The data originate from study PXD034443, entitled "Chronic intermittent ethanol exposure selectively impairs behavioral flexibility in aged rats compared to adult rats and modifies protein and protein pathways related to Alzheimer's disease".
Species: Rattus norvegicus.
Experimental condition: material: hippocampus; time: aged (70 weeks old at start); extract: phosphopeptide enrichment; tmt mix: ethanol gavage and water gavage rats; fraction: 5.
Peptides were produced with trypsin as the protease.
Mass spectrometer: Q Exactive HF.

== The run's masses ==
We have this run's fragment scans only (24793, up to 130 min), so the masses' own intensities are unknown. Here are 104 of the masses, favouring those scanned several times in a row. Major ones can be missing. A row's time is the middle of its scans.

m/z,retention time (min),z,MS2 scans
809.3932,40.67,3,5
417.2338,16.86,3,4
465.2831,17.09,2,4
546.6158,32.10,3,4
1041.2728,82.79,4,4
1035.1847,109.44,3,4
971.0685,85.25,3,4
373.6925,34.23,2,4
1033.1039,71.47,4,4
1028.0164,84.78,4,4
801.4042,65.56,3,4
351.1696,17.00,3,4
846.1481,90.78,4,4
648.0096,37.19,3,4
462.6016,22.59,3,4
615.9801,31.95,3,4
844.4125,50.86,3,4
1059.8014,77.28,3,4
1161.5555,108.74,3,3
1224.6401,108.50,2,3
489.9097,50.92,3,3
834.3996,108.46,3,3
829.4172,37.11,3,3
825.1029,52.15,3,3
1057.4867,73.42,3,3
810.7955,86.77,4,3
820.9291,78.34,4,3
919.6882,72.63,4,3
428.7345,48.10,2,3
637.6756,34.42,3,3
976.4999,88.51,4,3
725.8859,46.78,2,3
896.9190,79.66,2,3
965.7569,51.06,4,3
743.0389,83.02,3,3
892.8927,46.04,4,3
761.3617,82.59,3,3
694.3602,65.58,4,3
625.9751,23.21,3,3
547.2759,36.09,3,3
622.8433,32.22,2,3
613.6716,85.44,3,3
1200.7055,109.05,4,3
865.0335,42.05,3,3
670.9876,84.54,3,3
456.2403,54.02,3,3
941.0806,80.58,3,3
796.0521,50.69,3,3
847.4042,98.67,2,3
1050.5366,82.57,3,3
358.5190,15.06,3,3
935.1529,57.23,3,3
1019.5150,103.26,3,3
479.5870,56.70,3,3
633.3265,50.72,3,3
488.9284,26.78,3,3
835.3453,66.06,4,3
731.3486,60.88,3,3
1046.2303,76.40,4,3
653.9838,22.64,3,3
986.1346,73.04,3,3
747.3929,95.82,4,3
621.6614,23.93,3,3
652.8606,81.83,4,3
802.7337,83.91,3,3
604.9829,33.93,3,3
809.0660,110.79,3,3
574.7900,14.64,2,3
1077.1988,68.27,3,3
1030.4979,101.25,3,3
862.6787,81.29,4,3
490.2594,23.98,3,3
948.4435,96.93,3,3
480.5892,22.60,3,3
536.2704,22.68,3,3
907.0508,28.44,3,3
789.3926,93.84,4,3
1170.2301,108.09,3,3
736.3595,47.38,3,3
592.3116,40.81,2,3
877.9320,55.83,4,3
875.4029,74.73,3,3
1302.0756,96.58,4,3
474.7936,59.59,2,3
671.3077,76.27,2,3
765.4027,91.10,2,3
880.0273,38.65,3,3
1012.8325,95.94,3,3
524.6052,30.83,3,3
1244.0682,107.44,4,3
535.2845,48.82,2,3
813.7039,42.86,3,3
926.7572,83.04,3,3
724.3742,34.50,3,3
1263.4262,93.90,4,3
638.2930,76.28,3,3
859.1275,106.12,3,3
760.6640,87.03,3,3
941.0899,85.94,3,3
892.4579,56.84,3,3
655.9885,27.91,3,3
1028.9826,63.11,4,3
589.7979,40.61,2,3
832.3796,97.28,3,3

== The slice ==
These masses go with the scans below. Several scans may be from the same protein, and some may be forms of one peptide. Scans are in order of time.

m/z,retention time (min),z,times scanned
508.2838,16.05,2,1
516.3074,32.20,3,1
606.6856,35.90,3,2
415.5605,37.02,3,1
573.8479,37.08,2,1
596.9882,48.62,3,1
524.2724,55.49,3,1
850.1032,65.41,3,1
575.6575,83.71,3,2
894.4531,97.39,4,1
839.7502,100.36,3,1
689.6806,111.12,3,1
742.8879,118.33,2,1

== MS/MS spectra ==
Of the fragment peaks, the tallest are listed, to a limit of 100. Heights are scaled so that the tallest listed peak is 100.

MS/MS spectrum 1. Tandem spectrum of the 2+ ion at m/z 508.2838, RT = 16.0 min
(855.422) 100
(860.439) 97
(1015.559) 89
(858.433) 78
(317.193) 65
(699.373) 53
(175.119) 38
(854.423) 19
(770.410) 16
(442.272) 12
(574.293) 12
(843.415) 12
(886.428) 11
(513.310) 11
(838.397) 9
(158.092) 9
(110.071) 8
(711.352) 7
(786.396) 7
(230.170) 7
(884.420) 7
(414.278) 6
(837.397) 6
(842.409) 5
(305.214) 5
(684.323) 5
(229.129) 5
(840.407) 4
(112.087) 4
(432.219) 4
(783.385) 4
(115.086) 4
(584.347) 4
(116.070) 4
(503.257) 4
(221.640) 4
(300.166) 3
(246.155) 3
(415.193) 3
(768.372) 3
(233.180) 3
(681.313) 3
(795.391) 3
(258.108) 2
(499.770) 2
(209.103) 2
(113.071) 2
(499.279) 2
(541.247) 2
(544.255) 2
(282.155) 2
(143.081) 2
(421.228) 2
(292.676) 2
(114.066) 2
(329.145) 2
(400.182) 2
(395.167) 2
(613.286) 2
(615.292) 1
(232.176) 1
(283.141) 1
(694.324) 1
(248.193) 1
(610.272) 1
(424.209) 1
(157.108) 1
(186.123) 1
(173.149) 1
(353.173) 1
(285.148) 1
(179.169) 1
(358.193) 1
Labelled peaks: 175.12: y1, 246.16: y2, 317.19: y3, 432.22: y4, 503.26: y5, 574.29: y6, 442.27: b1, 513.31: b2, 584.35: b3, 699.37: b4, 770.41: b5, 421.23: b6++, 157.11: y1-H2O, 158.09: y1-NH3, 229.13: y2-NH3, 300.17: y3-NH3, 415.19: y4-NH3, 414.28: a1, 499.28: parent-H2O++, 499.77: parent-NH3++, 1015.56: parent, 258.11: int(AAD), 329.15: int(AADA), 110.07: imm. H, 112.09: imm. R-NH3, 305.21: whole tag
Proposed peptide: [TMTpro]-HAADAAR (near certain, 99%)

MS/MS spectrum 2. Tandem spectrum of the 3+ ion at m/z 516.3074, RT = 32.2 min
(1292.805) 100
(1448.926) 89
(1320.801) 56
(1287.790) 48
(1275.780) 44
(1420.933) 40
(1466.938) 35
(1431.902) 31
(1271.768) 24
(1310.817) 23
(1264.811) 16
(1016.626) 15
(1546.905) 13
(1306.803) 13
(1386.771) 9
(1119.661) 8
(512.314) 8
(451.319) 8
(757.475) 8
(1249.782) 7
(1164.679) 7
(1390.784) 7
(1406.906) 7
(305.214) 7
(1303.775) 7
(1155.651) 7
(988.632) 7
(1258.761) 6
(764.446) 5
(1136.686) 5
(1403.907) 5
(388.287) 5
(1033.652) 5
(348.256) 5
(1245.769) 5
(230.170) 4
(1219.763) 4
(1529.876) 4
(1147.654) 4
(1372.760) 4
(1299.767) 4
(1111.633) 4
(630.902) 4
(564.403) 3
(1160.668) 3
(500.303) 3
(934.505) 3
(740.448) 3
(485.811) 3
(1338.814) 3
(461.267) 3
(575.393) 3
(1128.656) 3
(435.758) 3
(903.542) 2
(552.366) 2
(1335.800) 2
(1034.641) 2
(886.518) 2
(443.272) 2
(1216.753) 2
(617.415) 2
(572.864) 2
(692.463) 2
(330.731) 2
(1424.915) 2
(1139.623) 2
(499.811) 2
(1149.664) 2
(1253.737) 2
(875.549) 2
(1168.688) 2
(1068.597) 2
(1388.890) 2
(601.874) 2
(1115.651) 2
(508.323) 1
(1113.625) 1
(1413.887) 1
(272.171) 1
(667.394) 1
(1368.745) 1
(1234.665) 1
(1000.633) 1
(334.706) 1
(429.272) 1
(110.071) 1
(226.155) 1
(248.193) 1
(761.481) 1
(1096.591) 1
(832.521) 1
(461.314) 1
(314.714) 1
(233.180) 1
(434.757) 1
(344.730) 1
Labelled peaks: 451.32: y1, 564.40: y2, 692.46: y3, 461.31: b1, 617.42: b2, 344.73: b3++, 1096.59: b6, 761.48: y4-H3PO4, 832.52: y5-H3PO4, 757.48: b4-H3PO4, 443.27: b5-H3PO4++, 499.81: b6-H3PO4++, 1068.60: a6, 1546.91: parent, 305.21: whole tag
Proposed peptide: [TMTpro]-RRAS[Phospho]QLK[TMTpro] (very likely, 90%)

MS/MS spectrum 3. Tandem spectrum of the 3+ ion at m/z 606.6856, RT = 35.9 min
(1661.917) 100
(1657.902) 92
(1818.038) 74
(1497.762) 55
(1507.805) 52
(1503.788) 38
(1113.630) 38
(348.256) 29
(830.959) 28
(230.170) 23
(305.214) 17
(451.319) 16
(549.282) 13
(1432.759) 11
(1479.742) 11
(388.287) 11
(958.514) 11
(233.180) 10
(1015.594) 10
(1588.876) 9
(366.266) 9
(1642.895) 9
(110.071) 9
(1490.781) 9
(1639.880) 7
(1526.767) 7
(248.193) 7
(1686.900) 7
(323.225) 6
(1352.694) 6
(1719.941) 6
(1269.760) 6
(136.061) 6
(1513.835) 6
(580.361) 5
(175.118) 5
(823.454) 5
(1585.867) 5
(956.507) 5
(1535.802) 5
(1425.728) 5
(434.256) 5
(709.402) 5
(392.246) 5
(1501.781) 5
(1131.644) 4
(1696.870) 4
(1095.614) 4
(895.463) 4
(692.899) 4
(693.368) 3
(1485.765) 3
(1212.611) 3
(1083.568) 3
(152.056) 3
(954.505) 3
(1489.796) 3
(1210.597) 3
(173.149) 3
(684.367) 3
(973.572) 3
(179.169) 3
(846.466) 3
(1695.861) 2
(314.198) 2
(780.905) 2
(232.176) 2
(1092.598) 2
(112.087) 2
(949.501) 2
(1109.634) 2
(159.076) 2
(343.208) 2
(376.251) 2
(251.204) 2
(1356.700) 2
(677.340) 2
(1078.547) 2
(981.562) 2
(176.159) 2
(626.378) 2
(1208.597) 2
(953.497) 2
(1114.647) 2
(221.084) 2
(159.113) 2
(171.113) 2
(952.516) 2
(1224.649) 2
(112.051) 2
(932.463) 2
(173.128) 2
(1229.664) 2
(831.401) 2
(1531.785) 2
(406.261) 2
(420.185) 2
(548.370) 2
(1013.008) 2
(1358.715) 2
Labelled peaks: 451.32: y1, 580.36: y2, 709.40: y3, 1269.76: y5, 692.90: y6++, 434.26: b1, 549.28: b2, 677.34: b3, 1109.63: b4, 684.37: b6++, 626.38: y5-H2O++, 406.26: a1, 1818.04: parent, 305.21: whole tag
Proposed peptide: [TMTpro]-EDQK[TMTpro]EEK[TMTpro] (very likely, 90%)

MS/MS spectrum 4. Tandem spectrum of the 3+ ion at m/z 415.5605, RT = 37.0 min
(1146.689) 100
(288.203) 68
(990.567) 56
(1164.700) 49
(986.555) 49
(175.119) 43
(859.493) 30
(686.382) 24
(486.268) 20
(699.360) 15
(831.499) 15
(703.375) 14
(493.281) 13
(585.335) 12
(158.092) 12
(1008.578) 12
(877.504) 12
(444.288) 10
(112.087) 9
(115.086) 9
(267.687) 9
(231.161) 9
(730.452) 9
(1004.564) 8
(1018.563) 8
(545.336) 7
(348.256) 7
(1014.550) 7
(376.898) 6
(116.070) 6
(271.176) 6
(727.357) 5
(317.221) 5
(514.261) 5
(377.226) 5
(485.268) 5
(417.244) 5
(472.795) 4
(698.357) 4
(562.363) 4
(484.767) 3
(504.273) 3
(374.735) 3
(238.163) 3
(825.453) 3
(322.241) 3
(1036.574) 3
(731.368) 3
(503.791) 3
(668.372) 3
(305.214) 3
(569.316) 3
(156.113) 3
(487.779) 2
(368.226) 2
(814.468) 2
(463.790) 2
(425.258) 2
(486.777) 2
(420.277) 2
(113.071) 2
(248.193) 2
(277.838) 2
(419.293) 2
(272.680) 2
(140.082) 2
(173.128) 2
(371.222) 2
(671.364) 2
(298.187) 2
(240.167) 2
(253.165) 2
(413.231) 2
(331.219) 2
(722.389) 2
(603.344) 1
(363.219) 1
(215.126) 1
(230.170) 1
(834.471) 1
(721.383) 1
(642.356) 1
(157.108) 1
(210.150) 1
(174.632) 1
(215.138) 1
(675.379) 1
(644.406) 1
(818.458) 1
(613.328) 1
Labelled peaks: 175.12: y1, 288.20: y2, 417.24: y3, 231.16: b1++, 562.36: b2, 331.22: b3++, 157.11: y1-H2O, 158.09: y1-NH3, 271.18: y2-NH3, 486.27: y4-H3PO4, 585.34: y5-H3PO4, 686.38: y6-H3PO4, 545.34: b2-NH3, 272.68: b2-H2O++, 644.41: b3-NH3, 730.45: b4-H3PO4, 859.49: b5-H3PO4, 112.09: imm. R-NH3, 305.21: whole tag
Proposed peptide: [TMTpro]-RTVS[Phospho]EIR (near certain, 99%)

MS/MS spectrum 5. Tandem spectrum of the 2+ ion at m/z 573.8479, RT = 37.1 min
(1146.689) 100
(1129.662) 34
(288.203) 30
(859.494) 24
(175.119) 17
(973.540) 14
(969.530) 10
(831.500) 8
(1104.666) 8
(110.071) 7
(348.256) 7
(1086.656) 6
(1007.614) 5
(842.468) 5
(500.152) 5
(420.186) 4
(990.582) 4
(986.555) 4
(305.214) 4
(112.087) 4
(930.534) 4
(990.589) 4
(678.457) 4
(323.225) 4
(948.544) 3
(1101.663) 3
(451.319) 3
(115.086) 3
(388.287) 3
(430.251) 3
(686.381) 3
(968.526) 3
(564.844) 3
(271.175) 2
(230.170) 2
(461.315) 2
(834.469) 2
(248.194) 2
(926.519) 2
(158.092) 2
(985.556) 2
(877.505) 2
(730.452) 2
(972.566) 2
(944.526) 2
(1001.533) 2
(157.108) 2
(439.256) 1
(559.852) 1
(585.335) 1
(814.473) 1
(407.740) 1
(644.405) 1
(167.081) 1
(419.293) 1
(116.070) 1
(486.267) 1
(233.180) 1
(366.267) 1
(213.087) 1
Labelled peaks: none
Proposed peptide: unknown

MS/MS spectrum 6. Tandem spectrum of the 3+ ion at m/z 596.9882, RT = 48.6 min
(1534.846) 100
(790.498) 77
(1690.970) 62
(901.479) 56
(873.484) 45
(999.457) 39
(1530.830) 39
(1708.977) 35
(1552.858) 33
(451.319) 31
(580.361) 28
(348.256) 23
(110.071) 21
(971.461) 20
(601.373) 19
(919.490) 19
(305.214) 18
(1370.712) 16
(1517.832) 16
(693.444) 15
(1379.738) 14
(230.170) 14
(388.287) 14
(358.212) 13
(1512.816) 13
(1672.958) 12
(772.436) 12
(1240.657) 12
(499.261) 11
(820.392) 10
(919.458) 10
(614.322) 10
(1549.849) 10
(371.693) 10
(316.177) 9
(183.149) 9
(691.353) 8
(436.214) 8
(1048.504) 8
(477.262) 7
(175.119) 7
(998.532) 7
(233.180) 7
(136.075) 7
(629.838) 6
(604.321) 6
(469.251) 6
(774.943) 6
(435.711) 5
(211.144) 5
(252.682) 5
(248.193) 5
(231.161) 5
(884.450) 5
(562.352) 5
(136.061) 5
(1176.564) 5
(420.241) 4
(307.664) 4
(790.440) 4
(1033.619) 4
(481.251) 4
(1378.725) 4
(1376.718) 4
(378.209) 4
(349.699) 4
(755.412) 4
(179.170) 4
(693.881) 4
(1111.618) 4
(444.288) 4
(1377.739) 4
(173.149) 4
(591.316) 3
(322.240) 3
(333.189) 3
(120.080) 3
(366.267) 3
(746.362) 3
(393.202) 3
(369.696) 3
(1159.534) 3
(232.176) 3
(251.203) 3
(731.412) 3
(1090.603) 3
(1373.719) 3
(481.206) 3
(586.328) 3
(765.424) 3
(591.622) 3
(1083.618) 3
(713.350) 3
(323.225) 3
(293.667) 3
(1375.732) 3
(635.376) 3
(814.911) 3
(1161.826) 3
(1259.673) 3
Labelled peaks: 451.32: y1, 580.36: y2, 693.44: y3, 790.50: y4, 1090.60: y7, 231.16: b1++, 435.71: b5++, 999.46: b6, 562.35: y2-H2O, 601.37: b3-H3PO4, 358.21: b4-H3PO4++, 772.44: b5-H3PO4, 901.48: b6-H3PO4, 998.53: b7-H3PO4, 1111.62: b8-H3PO4, 1240.66: b9-H3PO4, 971.46: a6, 591.32: parent-NH3+++, 305.21: whole tag
Proposed peptide: [TMTpro]-RAS[Phospho]NGEPLEK[TMTpro] (near certain, 99%)

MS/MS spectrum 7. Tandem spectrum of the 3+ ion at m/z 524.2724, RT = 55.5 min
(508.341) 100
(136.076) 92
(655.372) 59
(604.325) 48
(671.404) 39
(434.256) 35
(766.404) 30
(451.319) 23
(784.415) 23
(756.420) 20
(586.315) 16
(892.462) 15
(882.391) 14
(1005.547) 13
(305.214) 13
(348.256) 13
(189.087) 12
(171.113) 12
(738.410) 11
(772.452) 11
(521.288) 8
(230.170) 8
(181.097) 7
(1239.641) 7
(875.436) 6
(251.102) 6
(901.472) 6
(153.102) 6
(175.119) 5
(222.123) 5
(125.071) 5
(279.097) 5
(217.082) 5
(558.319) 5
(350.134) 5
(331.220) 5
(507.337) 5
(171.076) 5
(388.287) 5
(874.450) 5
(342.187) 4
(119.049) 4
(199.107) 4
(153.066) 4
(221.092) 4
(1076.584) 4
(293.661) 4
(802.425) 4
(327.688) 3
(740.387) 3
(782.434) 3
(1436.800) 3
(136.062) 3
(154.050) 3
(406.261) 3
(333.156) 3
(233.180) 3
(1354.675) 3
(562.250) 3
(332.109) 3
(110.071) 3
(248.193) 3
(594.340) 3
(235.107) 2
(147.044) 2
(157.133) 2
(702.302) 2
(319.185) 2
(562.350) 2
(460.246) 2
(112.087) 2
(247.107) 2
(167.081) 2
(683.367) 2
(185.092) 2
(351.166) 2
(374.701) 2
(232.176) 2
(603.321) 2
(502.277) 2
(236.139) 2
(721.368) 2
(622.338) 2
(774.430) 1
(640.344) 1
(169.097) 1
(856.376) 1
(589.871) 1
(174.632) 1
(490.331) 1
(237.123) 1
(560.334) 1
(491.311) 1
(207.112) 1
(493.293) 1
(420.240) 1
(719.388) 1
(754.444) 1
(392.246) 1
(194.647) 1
Labelled peaks: 451.32: y1, 508.34: y2, 671.40: y3, 772.45: y4, 434.26: b1, 521.29: b2, 702.30: b3, 490.33: y2-H2O, 491.31: y2-NH3, 327.69: y3-NH3++, 754.44: y4-H2O, 604.33: b3-H3PO4, 802.43: b5-H3PO4, 882.39: b5-H2O, 406.26: a1, 493.29: a2, 171.11: int(PT-CO), 181.10: int(PT-H2O), 199.11: int(PT), 221.09: int(YG), 136.08: imm. Y, 305.21: whole tag
Proposed peptide: [TMTpro]-EST[Phospho]PTYGK[TMTpro] (near certain, 98%)

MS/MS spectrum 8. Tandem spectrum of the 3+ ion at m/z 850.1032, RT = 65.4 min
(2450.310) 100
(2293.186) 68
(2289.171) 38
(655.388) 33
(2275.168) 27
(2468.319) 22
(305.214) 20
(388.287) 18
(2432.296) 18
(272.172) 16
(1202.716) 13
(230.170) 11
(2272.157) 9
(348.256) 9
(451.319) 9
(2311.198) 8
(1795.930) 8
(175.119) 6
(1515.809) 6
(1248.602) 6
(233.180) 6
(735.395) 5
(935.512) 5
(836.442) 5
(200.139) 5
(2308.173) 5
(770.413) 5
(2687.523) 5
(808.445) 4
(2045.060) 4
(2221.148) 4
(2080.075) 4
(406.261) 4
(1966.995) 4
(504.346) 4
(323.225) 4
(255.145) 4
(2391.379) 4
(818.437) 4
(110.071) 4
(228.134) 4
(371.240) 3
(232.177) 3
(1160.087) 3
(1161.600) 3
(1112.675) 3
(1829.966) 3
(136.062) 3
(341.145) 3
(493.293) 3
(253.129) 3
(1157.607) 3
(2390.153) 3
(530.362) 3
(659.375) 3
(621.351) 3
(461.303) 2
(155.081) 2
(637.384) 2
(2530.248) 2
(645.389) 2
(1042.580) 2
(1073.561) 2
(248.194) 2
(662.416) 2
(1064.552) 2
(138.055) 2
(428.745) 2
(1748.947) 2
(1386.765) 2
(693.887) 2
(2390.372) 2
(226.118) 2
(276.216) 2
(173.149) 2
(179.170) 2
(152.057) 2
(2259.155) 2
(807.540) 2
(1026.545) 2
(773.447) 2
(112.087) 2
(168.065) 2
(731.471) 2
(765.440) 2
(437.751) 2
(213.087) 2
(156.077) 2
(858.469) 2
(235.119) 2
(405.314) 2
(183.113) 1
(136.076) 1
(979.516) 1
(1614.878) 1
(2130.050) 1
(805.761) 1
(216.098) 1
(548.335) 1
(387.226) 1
Labelled peaks: 175.12: y1, 272.17: y2, 371.24: y3, 655.39: y6, 770.41: y7, 1202.72: y8, 659.38: y9++, 406.26: b1, 493.29: b2, 621.35: b3, 735.40: b4, 836.44: b5, 935.51: b6, 1064.55: b7, 255.15: y2-NH3, 1386.77: y10-H3PO4, 693.89: y10-H3PO4++, 1515.81: y11-H3PO4, 1614.88: y12-H3PO4, 858.47: y13-H3PO4++, 1829.97: y14-H3PO4, 979.52: y15-H3PO4++, 2045.06: y16-H3PO4, 818.44: b5-H2O, 1248.60: b9-H3PO4, 1795.93: b11-H3PO4, 1967.00: b13-H3PO4, 2080.08: b14-H3PO4, 808.45: a5, 112.09: imm. R-NH3, 305.21: whole tag
Proposed peptide: [TMTpro]-TSQNTVES[Phospho]DK[TMTpro]DGNLVPR (near certain, 99%)

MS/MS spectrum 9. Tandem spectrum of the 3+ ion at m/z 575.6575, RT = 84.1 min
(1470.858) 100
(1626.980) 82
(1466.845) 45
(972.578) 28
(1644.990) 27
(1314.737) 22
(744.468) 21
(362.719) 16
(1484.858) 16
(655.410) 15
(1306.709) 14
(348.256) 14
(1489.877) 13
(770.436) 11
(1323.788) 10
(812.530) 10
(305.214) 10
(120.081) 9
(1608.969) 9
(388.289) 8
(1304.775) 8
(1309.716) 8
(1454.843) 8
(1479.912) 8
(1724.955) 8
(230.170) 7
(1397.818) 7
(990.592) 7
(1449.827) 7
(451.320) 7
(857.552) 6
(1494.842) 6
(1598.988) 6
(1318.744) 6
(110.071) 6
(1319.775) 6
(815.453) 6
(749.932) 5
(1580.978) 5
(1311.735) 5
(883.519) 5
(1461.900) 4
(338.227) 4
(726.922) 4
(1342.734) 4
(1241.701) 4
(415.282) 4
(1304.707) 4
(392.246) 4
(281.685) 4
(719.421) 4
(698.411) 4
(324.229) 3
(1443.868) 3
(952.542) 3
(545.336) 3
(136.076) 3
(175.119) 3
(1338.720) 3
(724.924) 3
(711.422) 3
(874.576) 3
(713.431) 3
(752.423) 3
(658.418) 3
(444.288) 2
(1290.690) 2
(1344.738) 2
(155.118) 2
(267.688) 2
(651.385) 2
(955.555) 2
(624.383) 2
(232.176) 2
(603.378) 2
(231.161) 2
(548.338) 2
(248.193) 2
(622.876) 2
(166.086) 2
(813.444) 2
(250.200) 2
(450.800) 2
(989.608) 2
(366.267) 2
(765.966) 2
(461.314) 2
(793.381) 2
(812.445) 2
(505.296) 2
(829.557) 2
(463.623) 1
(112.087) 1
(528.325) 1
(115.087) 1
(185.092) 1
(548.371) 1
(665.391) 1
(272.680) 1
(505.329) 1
Labelled peaks: 166.09: y1, 655.41: y3, 770.44: y4, 883.52: y5, 461.31: b1, 231.16: b1++, 281.69: b2++, 338.23: b3++, 752.42: y4-H2O, 952.54: y6-H3PO4, 545.34: b2-NH3, 272.68: b2-H2O++, 658.42: b3-NH3, 744.47: b4-H3PO4, 857.55: b5-H3PO4, 972.58: b6-H3PO4, 1484.86: b7-H2O, 1461.90: b8-H3PO4, 1724.96: parent, 112.09: imm. R-NH3, 120.08: imm. F, 305.21: whole tag
Proposed peptide: [TMTpro]-RTLS[Phospho]IDK[TMTpro]GF (near certain, 99%)

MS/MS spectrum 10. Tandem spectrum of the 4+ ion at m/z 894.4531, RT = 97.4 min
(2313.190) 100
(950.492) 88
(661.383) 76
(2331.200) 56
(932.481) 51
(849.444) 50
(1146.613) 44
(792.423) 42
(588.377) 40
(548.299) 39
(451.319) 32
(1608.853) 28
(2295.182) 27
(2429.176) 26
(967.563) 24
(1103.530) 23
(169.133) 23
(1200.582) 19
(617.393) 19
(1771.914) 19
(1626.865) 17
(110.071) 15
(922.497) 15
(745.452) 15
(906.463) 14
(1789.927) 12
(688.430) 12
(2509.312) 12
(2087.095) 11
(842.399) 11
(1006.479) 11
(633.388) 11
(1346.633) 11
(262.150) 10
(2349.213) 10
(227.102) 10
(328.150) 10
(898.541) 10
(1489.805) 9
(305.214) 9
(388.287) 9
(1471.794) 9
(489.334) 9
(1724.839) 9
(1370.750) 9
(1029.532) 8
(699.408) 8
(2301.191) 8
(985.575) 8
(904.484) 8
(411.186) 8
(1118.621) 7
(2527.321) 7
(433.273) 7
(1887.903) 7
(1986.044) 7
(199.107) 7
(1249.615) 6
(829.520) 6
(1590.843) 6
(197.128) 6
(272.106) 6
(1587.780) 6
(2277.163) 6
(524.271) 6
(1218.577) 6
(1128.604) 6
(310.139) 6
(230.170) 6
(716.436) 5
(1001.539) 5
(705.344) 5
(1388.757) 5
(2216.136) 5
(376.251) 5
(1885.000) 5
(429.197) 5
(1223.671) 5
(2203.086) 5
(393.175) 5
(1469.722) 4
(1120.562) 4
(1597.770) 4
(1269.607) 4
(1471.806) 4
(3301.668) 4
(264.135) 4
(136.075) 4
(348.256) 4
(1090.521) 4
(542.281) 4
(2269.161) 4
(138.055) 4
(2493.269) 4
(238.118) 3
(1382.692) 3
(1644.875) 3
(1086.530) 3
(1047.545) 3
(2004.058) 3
Labelled peaks: 451.32: y1, 588.38: y2, 716.44: y3, 829.52: y4, 542.28: y6++, 1587.78: y10, 1724.84: y11, 1887.90: y12, 2203.09: y15, 2429.18: y17, 433.27: b1, 548.30: b2, 661.38: b3, 792.42: b4, 849.44: b5, 950.49: b6, 1047.55: b7, 1146.61: b8, 699.41: y3-NH3, 898.54: y5-H3PO4, 985.58: y6-H3PO4, 1388.76: y9-H3PO4, 1489.81: y10-H3PO4, 1626.87: y11-H3PO4, 1789.93: y12-H3PO4, 2004.06: y14-H3PO4, 2331.20: y17-H3PO4, 2527.32: y19-H3PO4, 932.48: b6-H2O, 1029.53: b7-H2O, 1128.60: b8-H2O, 633.39: a3, 922.50: a6, 1118.62: a8, 169.13: int(PV-CO), 197.13: int(PV), 199.11: int(TP), 227.10: int(PE), 310.14: int(PET-H2O), 328.15: int(PET), 429.20: int(PETT), 524.27: int(PVPET), 705.34: int(PETTLY), 110.07: imm. H, 136.08: imm. Y, 305.21: whole tag
Proposed peptide: [TMTpro]-QDIMGTPVPETTLYHTFQQSS[Phospho]LQHK[TMTpro] (very likely, 85%); else [TMTpro]-QDIMGTPVPETTLYHTFQQS[Phospho]SLQHK[TMTpro] (long shot, 15%)

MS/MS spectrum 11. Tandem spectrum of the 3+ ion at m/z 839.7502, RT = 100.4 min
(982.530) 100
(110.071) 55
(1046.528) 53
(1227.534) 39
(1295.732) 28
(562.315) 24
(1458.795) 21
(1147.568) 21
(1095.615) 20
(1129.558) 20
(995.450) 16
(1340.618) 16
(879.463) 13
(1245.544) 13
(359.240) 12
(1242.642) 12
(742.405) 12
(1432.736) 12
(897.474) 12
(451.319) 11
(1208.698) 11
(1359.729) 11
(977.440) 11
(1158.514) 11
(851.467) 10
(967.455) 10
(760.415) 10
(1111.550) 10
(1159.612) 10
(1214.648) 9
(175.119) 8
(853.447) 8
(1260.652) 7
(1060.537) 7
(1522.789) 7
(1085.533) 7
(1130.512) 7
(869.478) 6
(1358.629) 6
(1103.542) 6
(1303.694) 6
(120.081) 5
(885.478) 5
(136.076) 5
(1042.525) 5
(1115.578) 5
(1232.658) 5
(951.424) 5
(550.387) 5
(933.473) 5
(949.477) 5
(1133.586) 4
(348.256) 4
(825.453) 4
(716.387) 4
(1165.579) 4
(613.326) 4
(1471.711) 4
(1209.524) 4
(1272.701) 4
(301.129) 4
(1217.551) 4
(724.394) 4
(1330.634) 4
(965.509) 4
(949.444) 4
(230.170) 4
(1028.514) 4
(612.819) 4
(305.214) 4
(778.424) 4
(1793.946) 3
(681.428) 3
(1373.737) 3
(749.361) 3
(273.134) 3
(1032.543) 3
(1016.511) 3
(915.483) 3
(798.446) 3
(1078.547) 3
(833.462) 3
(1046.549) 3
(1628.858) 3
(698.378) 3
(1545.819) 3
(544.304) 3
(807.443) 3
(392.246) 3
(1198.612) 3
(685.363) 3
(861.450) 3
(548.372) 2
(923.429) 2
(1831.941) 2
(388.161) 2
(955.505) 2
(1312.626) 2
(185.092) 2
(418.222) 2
Labelled peaks: 175.12: y1, 359.24: y3, 749.36: y6, 949.48: y8, 1046.53: y9, 1159.61: y10, 1272.70: y11, 1359.73: y12, 1522.79: y13, 392.25: b1, 995.45: b6, 1158.51: b7, 1245.54: b8, 1358.63: b9, 1471.71: b10, 685.36: y6-CH4SO, 798.45: y7-CH4SO, 885.48: y8-CH4SO, 982.53: y9-CH4SO, 1028.51: y9-H2O, 1095.62: y10-CH4SO, 1208.70: y11-CH4SO, 1295.73: y12-CH4SO, 1458.80: y13-CH4SO, 1793.95: y16-CH4SO, 562.32: b3-H3PO4, 760.42: b5-H3PO4, 897.47: b6-H3PO4, 977.44: b6-H2O, 1060.54: b7-H3PO4, 1147.57: b8-H3PO4, 1227.53: b8-H2O, 1260.65: b9-H3PO4, 1340.62: b9-H2O, 1373.74: b10-H3PO4, 967.46: a6, 1130.51: a7, 1217.55: a8, 1330.63: a9, 185.09: int(PS), 273.13: int(HY-CO), 301.13: int(HY), 388.16: int(HYS), 110.07: imm. H, 136.08: imm. Y, 305.21: whole tag
Proposed peptide: [TMTpro]-STS[Phospho]PTHYSLLPSLQM[Oxidation]DALR (likely, 80%); else [TMTpro]-ST[Phospho]SPTHYSLLPSLQM[Oxidation]DALR (long shot, 15%)
Probably co-isolated: [TMTpro]-AYHEQLSVAEITNAC[Carbamidomethyl]FEPANQMVK[TMTpro] (4+), giving 451.32: y1, 550.39: y2, 681.43: y3, 933.47: b5, 1133.59: b7, 1232.66: b8, 1303.69: b9, 1432.74: b10, 1545.82: b11, 1831.94: b14

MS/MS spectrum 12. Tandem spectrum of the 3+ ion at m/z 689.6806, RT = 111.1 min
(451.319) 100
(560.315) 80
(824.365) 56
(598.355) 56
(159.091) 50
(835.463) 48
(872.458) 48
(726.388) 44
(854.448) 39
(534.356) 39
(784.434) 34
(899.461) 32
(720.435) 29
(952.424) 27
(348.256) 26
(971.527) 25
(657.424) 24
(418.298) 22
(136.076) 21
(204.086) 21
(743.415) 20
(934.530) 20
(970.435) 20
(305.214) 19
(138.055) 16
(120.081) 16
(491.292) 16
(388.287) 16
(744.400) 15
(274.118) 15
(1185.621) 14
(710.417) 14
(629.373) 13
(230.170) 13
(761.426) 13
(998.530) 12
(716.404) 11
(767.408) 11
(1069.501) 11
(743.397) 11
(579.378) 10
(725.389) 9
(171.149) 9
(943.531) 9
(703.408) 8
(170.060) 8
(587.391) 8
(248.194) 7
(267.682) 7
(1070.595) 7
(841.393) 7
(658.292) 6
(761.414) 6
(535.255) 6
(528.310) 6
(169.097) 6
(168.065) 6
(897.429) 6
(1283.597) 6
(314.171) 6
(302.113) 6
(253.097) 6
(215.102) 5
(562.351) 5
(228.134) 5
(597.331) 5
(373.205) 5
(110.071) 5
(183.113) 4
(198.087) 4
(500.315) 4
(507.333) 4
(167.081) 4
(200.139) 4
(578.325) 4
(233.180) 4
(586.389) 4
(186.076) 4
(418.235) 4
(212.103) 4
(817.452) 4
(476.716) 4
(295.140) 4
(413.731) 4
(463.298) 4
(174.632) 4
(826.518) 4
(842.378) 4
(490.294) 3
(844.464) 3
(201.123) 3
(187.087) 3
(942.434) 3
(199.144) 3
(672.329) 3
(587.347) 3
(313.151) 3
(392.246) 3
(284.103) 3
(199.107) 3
Labelled peaks: 451.32: y1, 598.36: y2, 784.43: y3, 899.46: y4, 998.53: y5, 491.29: b1, 658.29: b2, 842.38: b4, 970.44: b5, 1069.50: b6, 1283.60: b8, 534.36: y2-CH4SO, 720.44: y3-CH4SO, 767.41: y3-NH3, 835.46: y4-CH4SO, 934.53: y5-CH4SO, 560.32: b2-H3PO4, 744.40: b4-H3PO4, 824.37: b4-H2O, 872.46: b5-H3PO4, 952.42: b5-H2O, 971.53: b6-H3PO4, 1070.60: b7-H3PO4, 1185.62: b8-H3PO4, 463.30: a1, 942.43: a5, 171.15: int(VV-CO), 199.14: int(VV), 200.14: int(QV-CO), 215.10: int(VD), 228.13: int(QV), 274.12: int(DW-CO), 295.14: int(PSQ-H2O), 302.11: int(DW), 313.15: int(PSQ), 314.17: int(VVD), 159.09: imm. W, 305.21: whole tag
Proposed peptide: [TMTpro]-WS[Phospho]PSQVVDWM[Oxidation]K[TMTpro] (near certain, 99%)

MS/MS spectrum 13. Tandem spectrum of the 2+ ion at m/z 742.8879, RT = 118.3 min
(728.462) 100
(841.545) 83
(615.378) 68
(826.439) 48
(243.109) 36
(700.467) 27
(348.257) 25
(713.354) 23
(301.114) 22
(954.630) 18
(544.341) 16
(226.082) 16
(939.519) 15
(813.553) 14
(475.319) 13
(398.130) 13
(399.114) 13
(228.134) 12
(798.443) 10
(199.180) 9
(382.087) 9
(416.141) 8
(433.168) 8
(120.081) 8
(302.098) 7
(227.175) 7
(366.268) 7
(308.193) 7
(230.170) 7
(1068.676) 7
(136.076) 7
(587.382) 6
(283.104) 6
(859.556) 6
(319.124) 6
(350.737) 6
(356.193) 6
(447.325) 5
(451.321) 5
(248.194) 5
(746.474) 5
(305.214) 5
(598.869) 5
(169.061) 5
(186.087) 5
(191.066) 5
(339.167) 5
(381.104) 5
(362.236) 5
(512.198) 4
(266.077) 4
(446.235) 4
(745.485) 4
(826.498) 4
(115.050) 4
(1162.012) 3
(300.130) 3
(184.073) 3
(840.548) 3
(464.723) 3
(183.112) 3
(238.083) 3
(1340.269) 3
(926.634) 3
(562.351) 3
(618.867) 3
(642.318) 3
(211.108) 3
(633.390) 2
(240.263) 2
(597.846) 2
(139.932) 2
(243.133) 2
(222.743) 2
Labelled peaks: 191.07: y2, 319.12: y3, 433.17: y4, 362.24: b1, 475.32: b2, 642.32: b3, 713.35: b4, 826.44: b5, 939.52: b6, 301.11: y3-H2O, 302.10: y3-NH3, 416.14: y4-NH3, 544.34: b3-H3PO4, 615.38: b4-H3PO4, 728.46: b5-H3PO4, 841.55: b6-H3PO4, 954.63: b7-H3PO4, 1068.68: b8-H3PO4, 447.33: a2, 798.44: a5, 186.09: int(QG), 199.18: int(LL-CO), 227.18: int(LL), 228.13: int(LN), 243.11: int(NQ), 300.13: int(NQG), 356.19: int(LNQ), 305.21: whole tag
Proposed peptide: [TMTpro]-GIS[Phospho]ALLLNQGD (near certain, 99%)

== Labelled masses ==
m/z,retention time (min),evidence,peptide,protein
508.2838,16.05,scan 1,[TMTpro]-HAADAAR,Slc8a2
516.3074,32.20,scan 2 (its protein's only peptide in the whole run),[TMTpro]-RRAS[Phospho]QLK[TMTpro],Gabrb1 (or a close relative) (rests on one peptide)
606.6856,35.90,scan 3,[TMTpro]-EDQK[TMTpro]EEK[TMTpro],Hspa9 (or a close relative)
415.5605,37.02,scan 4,[TMTpro]-RTVS[Phospho]EIR,Atp8a1
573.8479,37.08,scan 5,unknown,-
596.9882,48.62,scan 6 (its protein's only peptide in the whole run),[TMTpro]-RAS[Phospho]NGEPLEK[TMTpro],Mien1 (rests on one peptide)
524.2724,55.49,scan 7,[TMTpro]-EST[Phospho]PTYGK[TMTpro],Cnksr2
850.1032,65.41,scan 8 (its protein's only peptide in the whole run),[TMTpro]-TSQNTVES[Phospho]DK[TMTpro]DGNLVPR,Kalrn (or a close relative) (rests on one peptide)
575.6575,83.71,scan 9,[TMTpro]-RTLS[Phospho]IDK[TMTpro]GF,Pfkl
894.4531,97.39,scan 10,[TMTpro]-QDIMGTPVPETTLYHTFQQSS[Phospho]LQHK[TMTpro] (site uncertain),Cnksr2
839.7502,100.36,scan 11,[TMTpro]-STS[Phospho]PTHYSLLPSLQM[Oxidation]DALR (site uncertain),Cnksr2
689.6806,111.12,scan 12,[TMTpro]-WS[Phospho]PSQVVDWM[Oxidation]K[TMTpro],Cnksr2
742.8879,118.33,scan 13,[TMTpro]-GIS[Phospho]ALLLNQGD,Slc8a2

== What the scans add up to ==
- Scans 1 and 13: 2 peptides of Sodium/calcium exchanger 2 (Slc8a2, P48768). These scans cover residues 371-377 and 620-630 of its 921 residues.
- Scans 7, 10, 11 and 12: 4 peptides of Connector enhancer of kinase suppressor of ras 2 (Cnksr2, Q9Z1T4). These scans cover residues 11-21, 429-436 and 503-546 of its 1032 residues.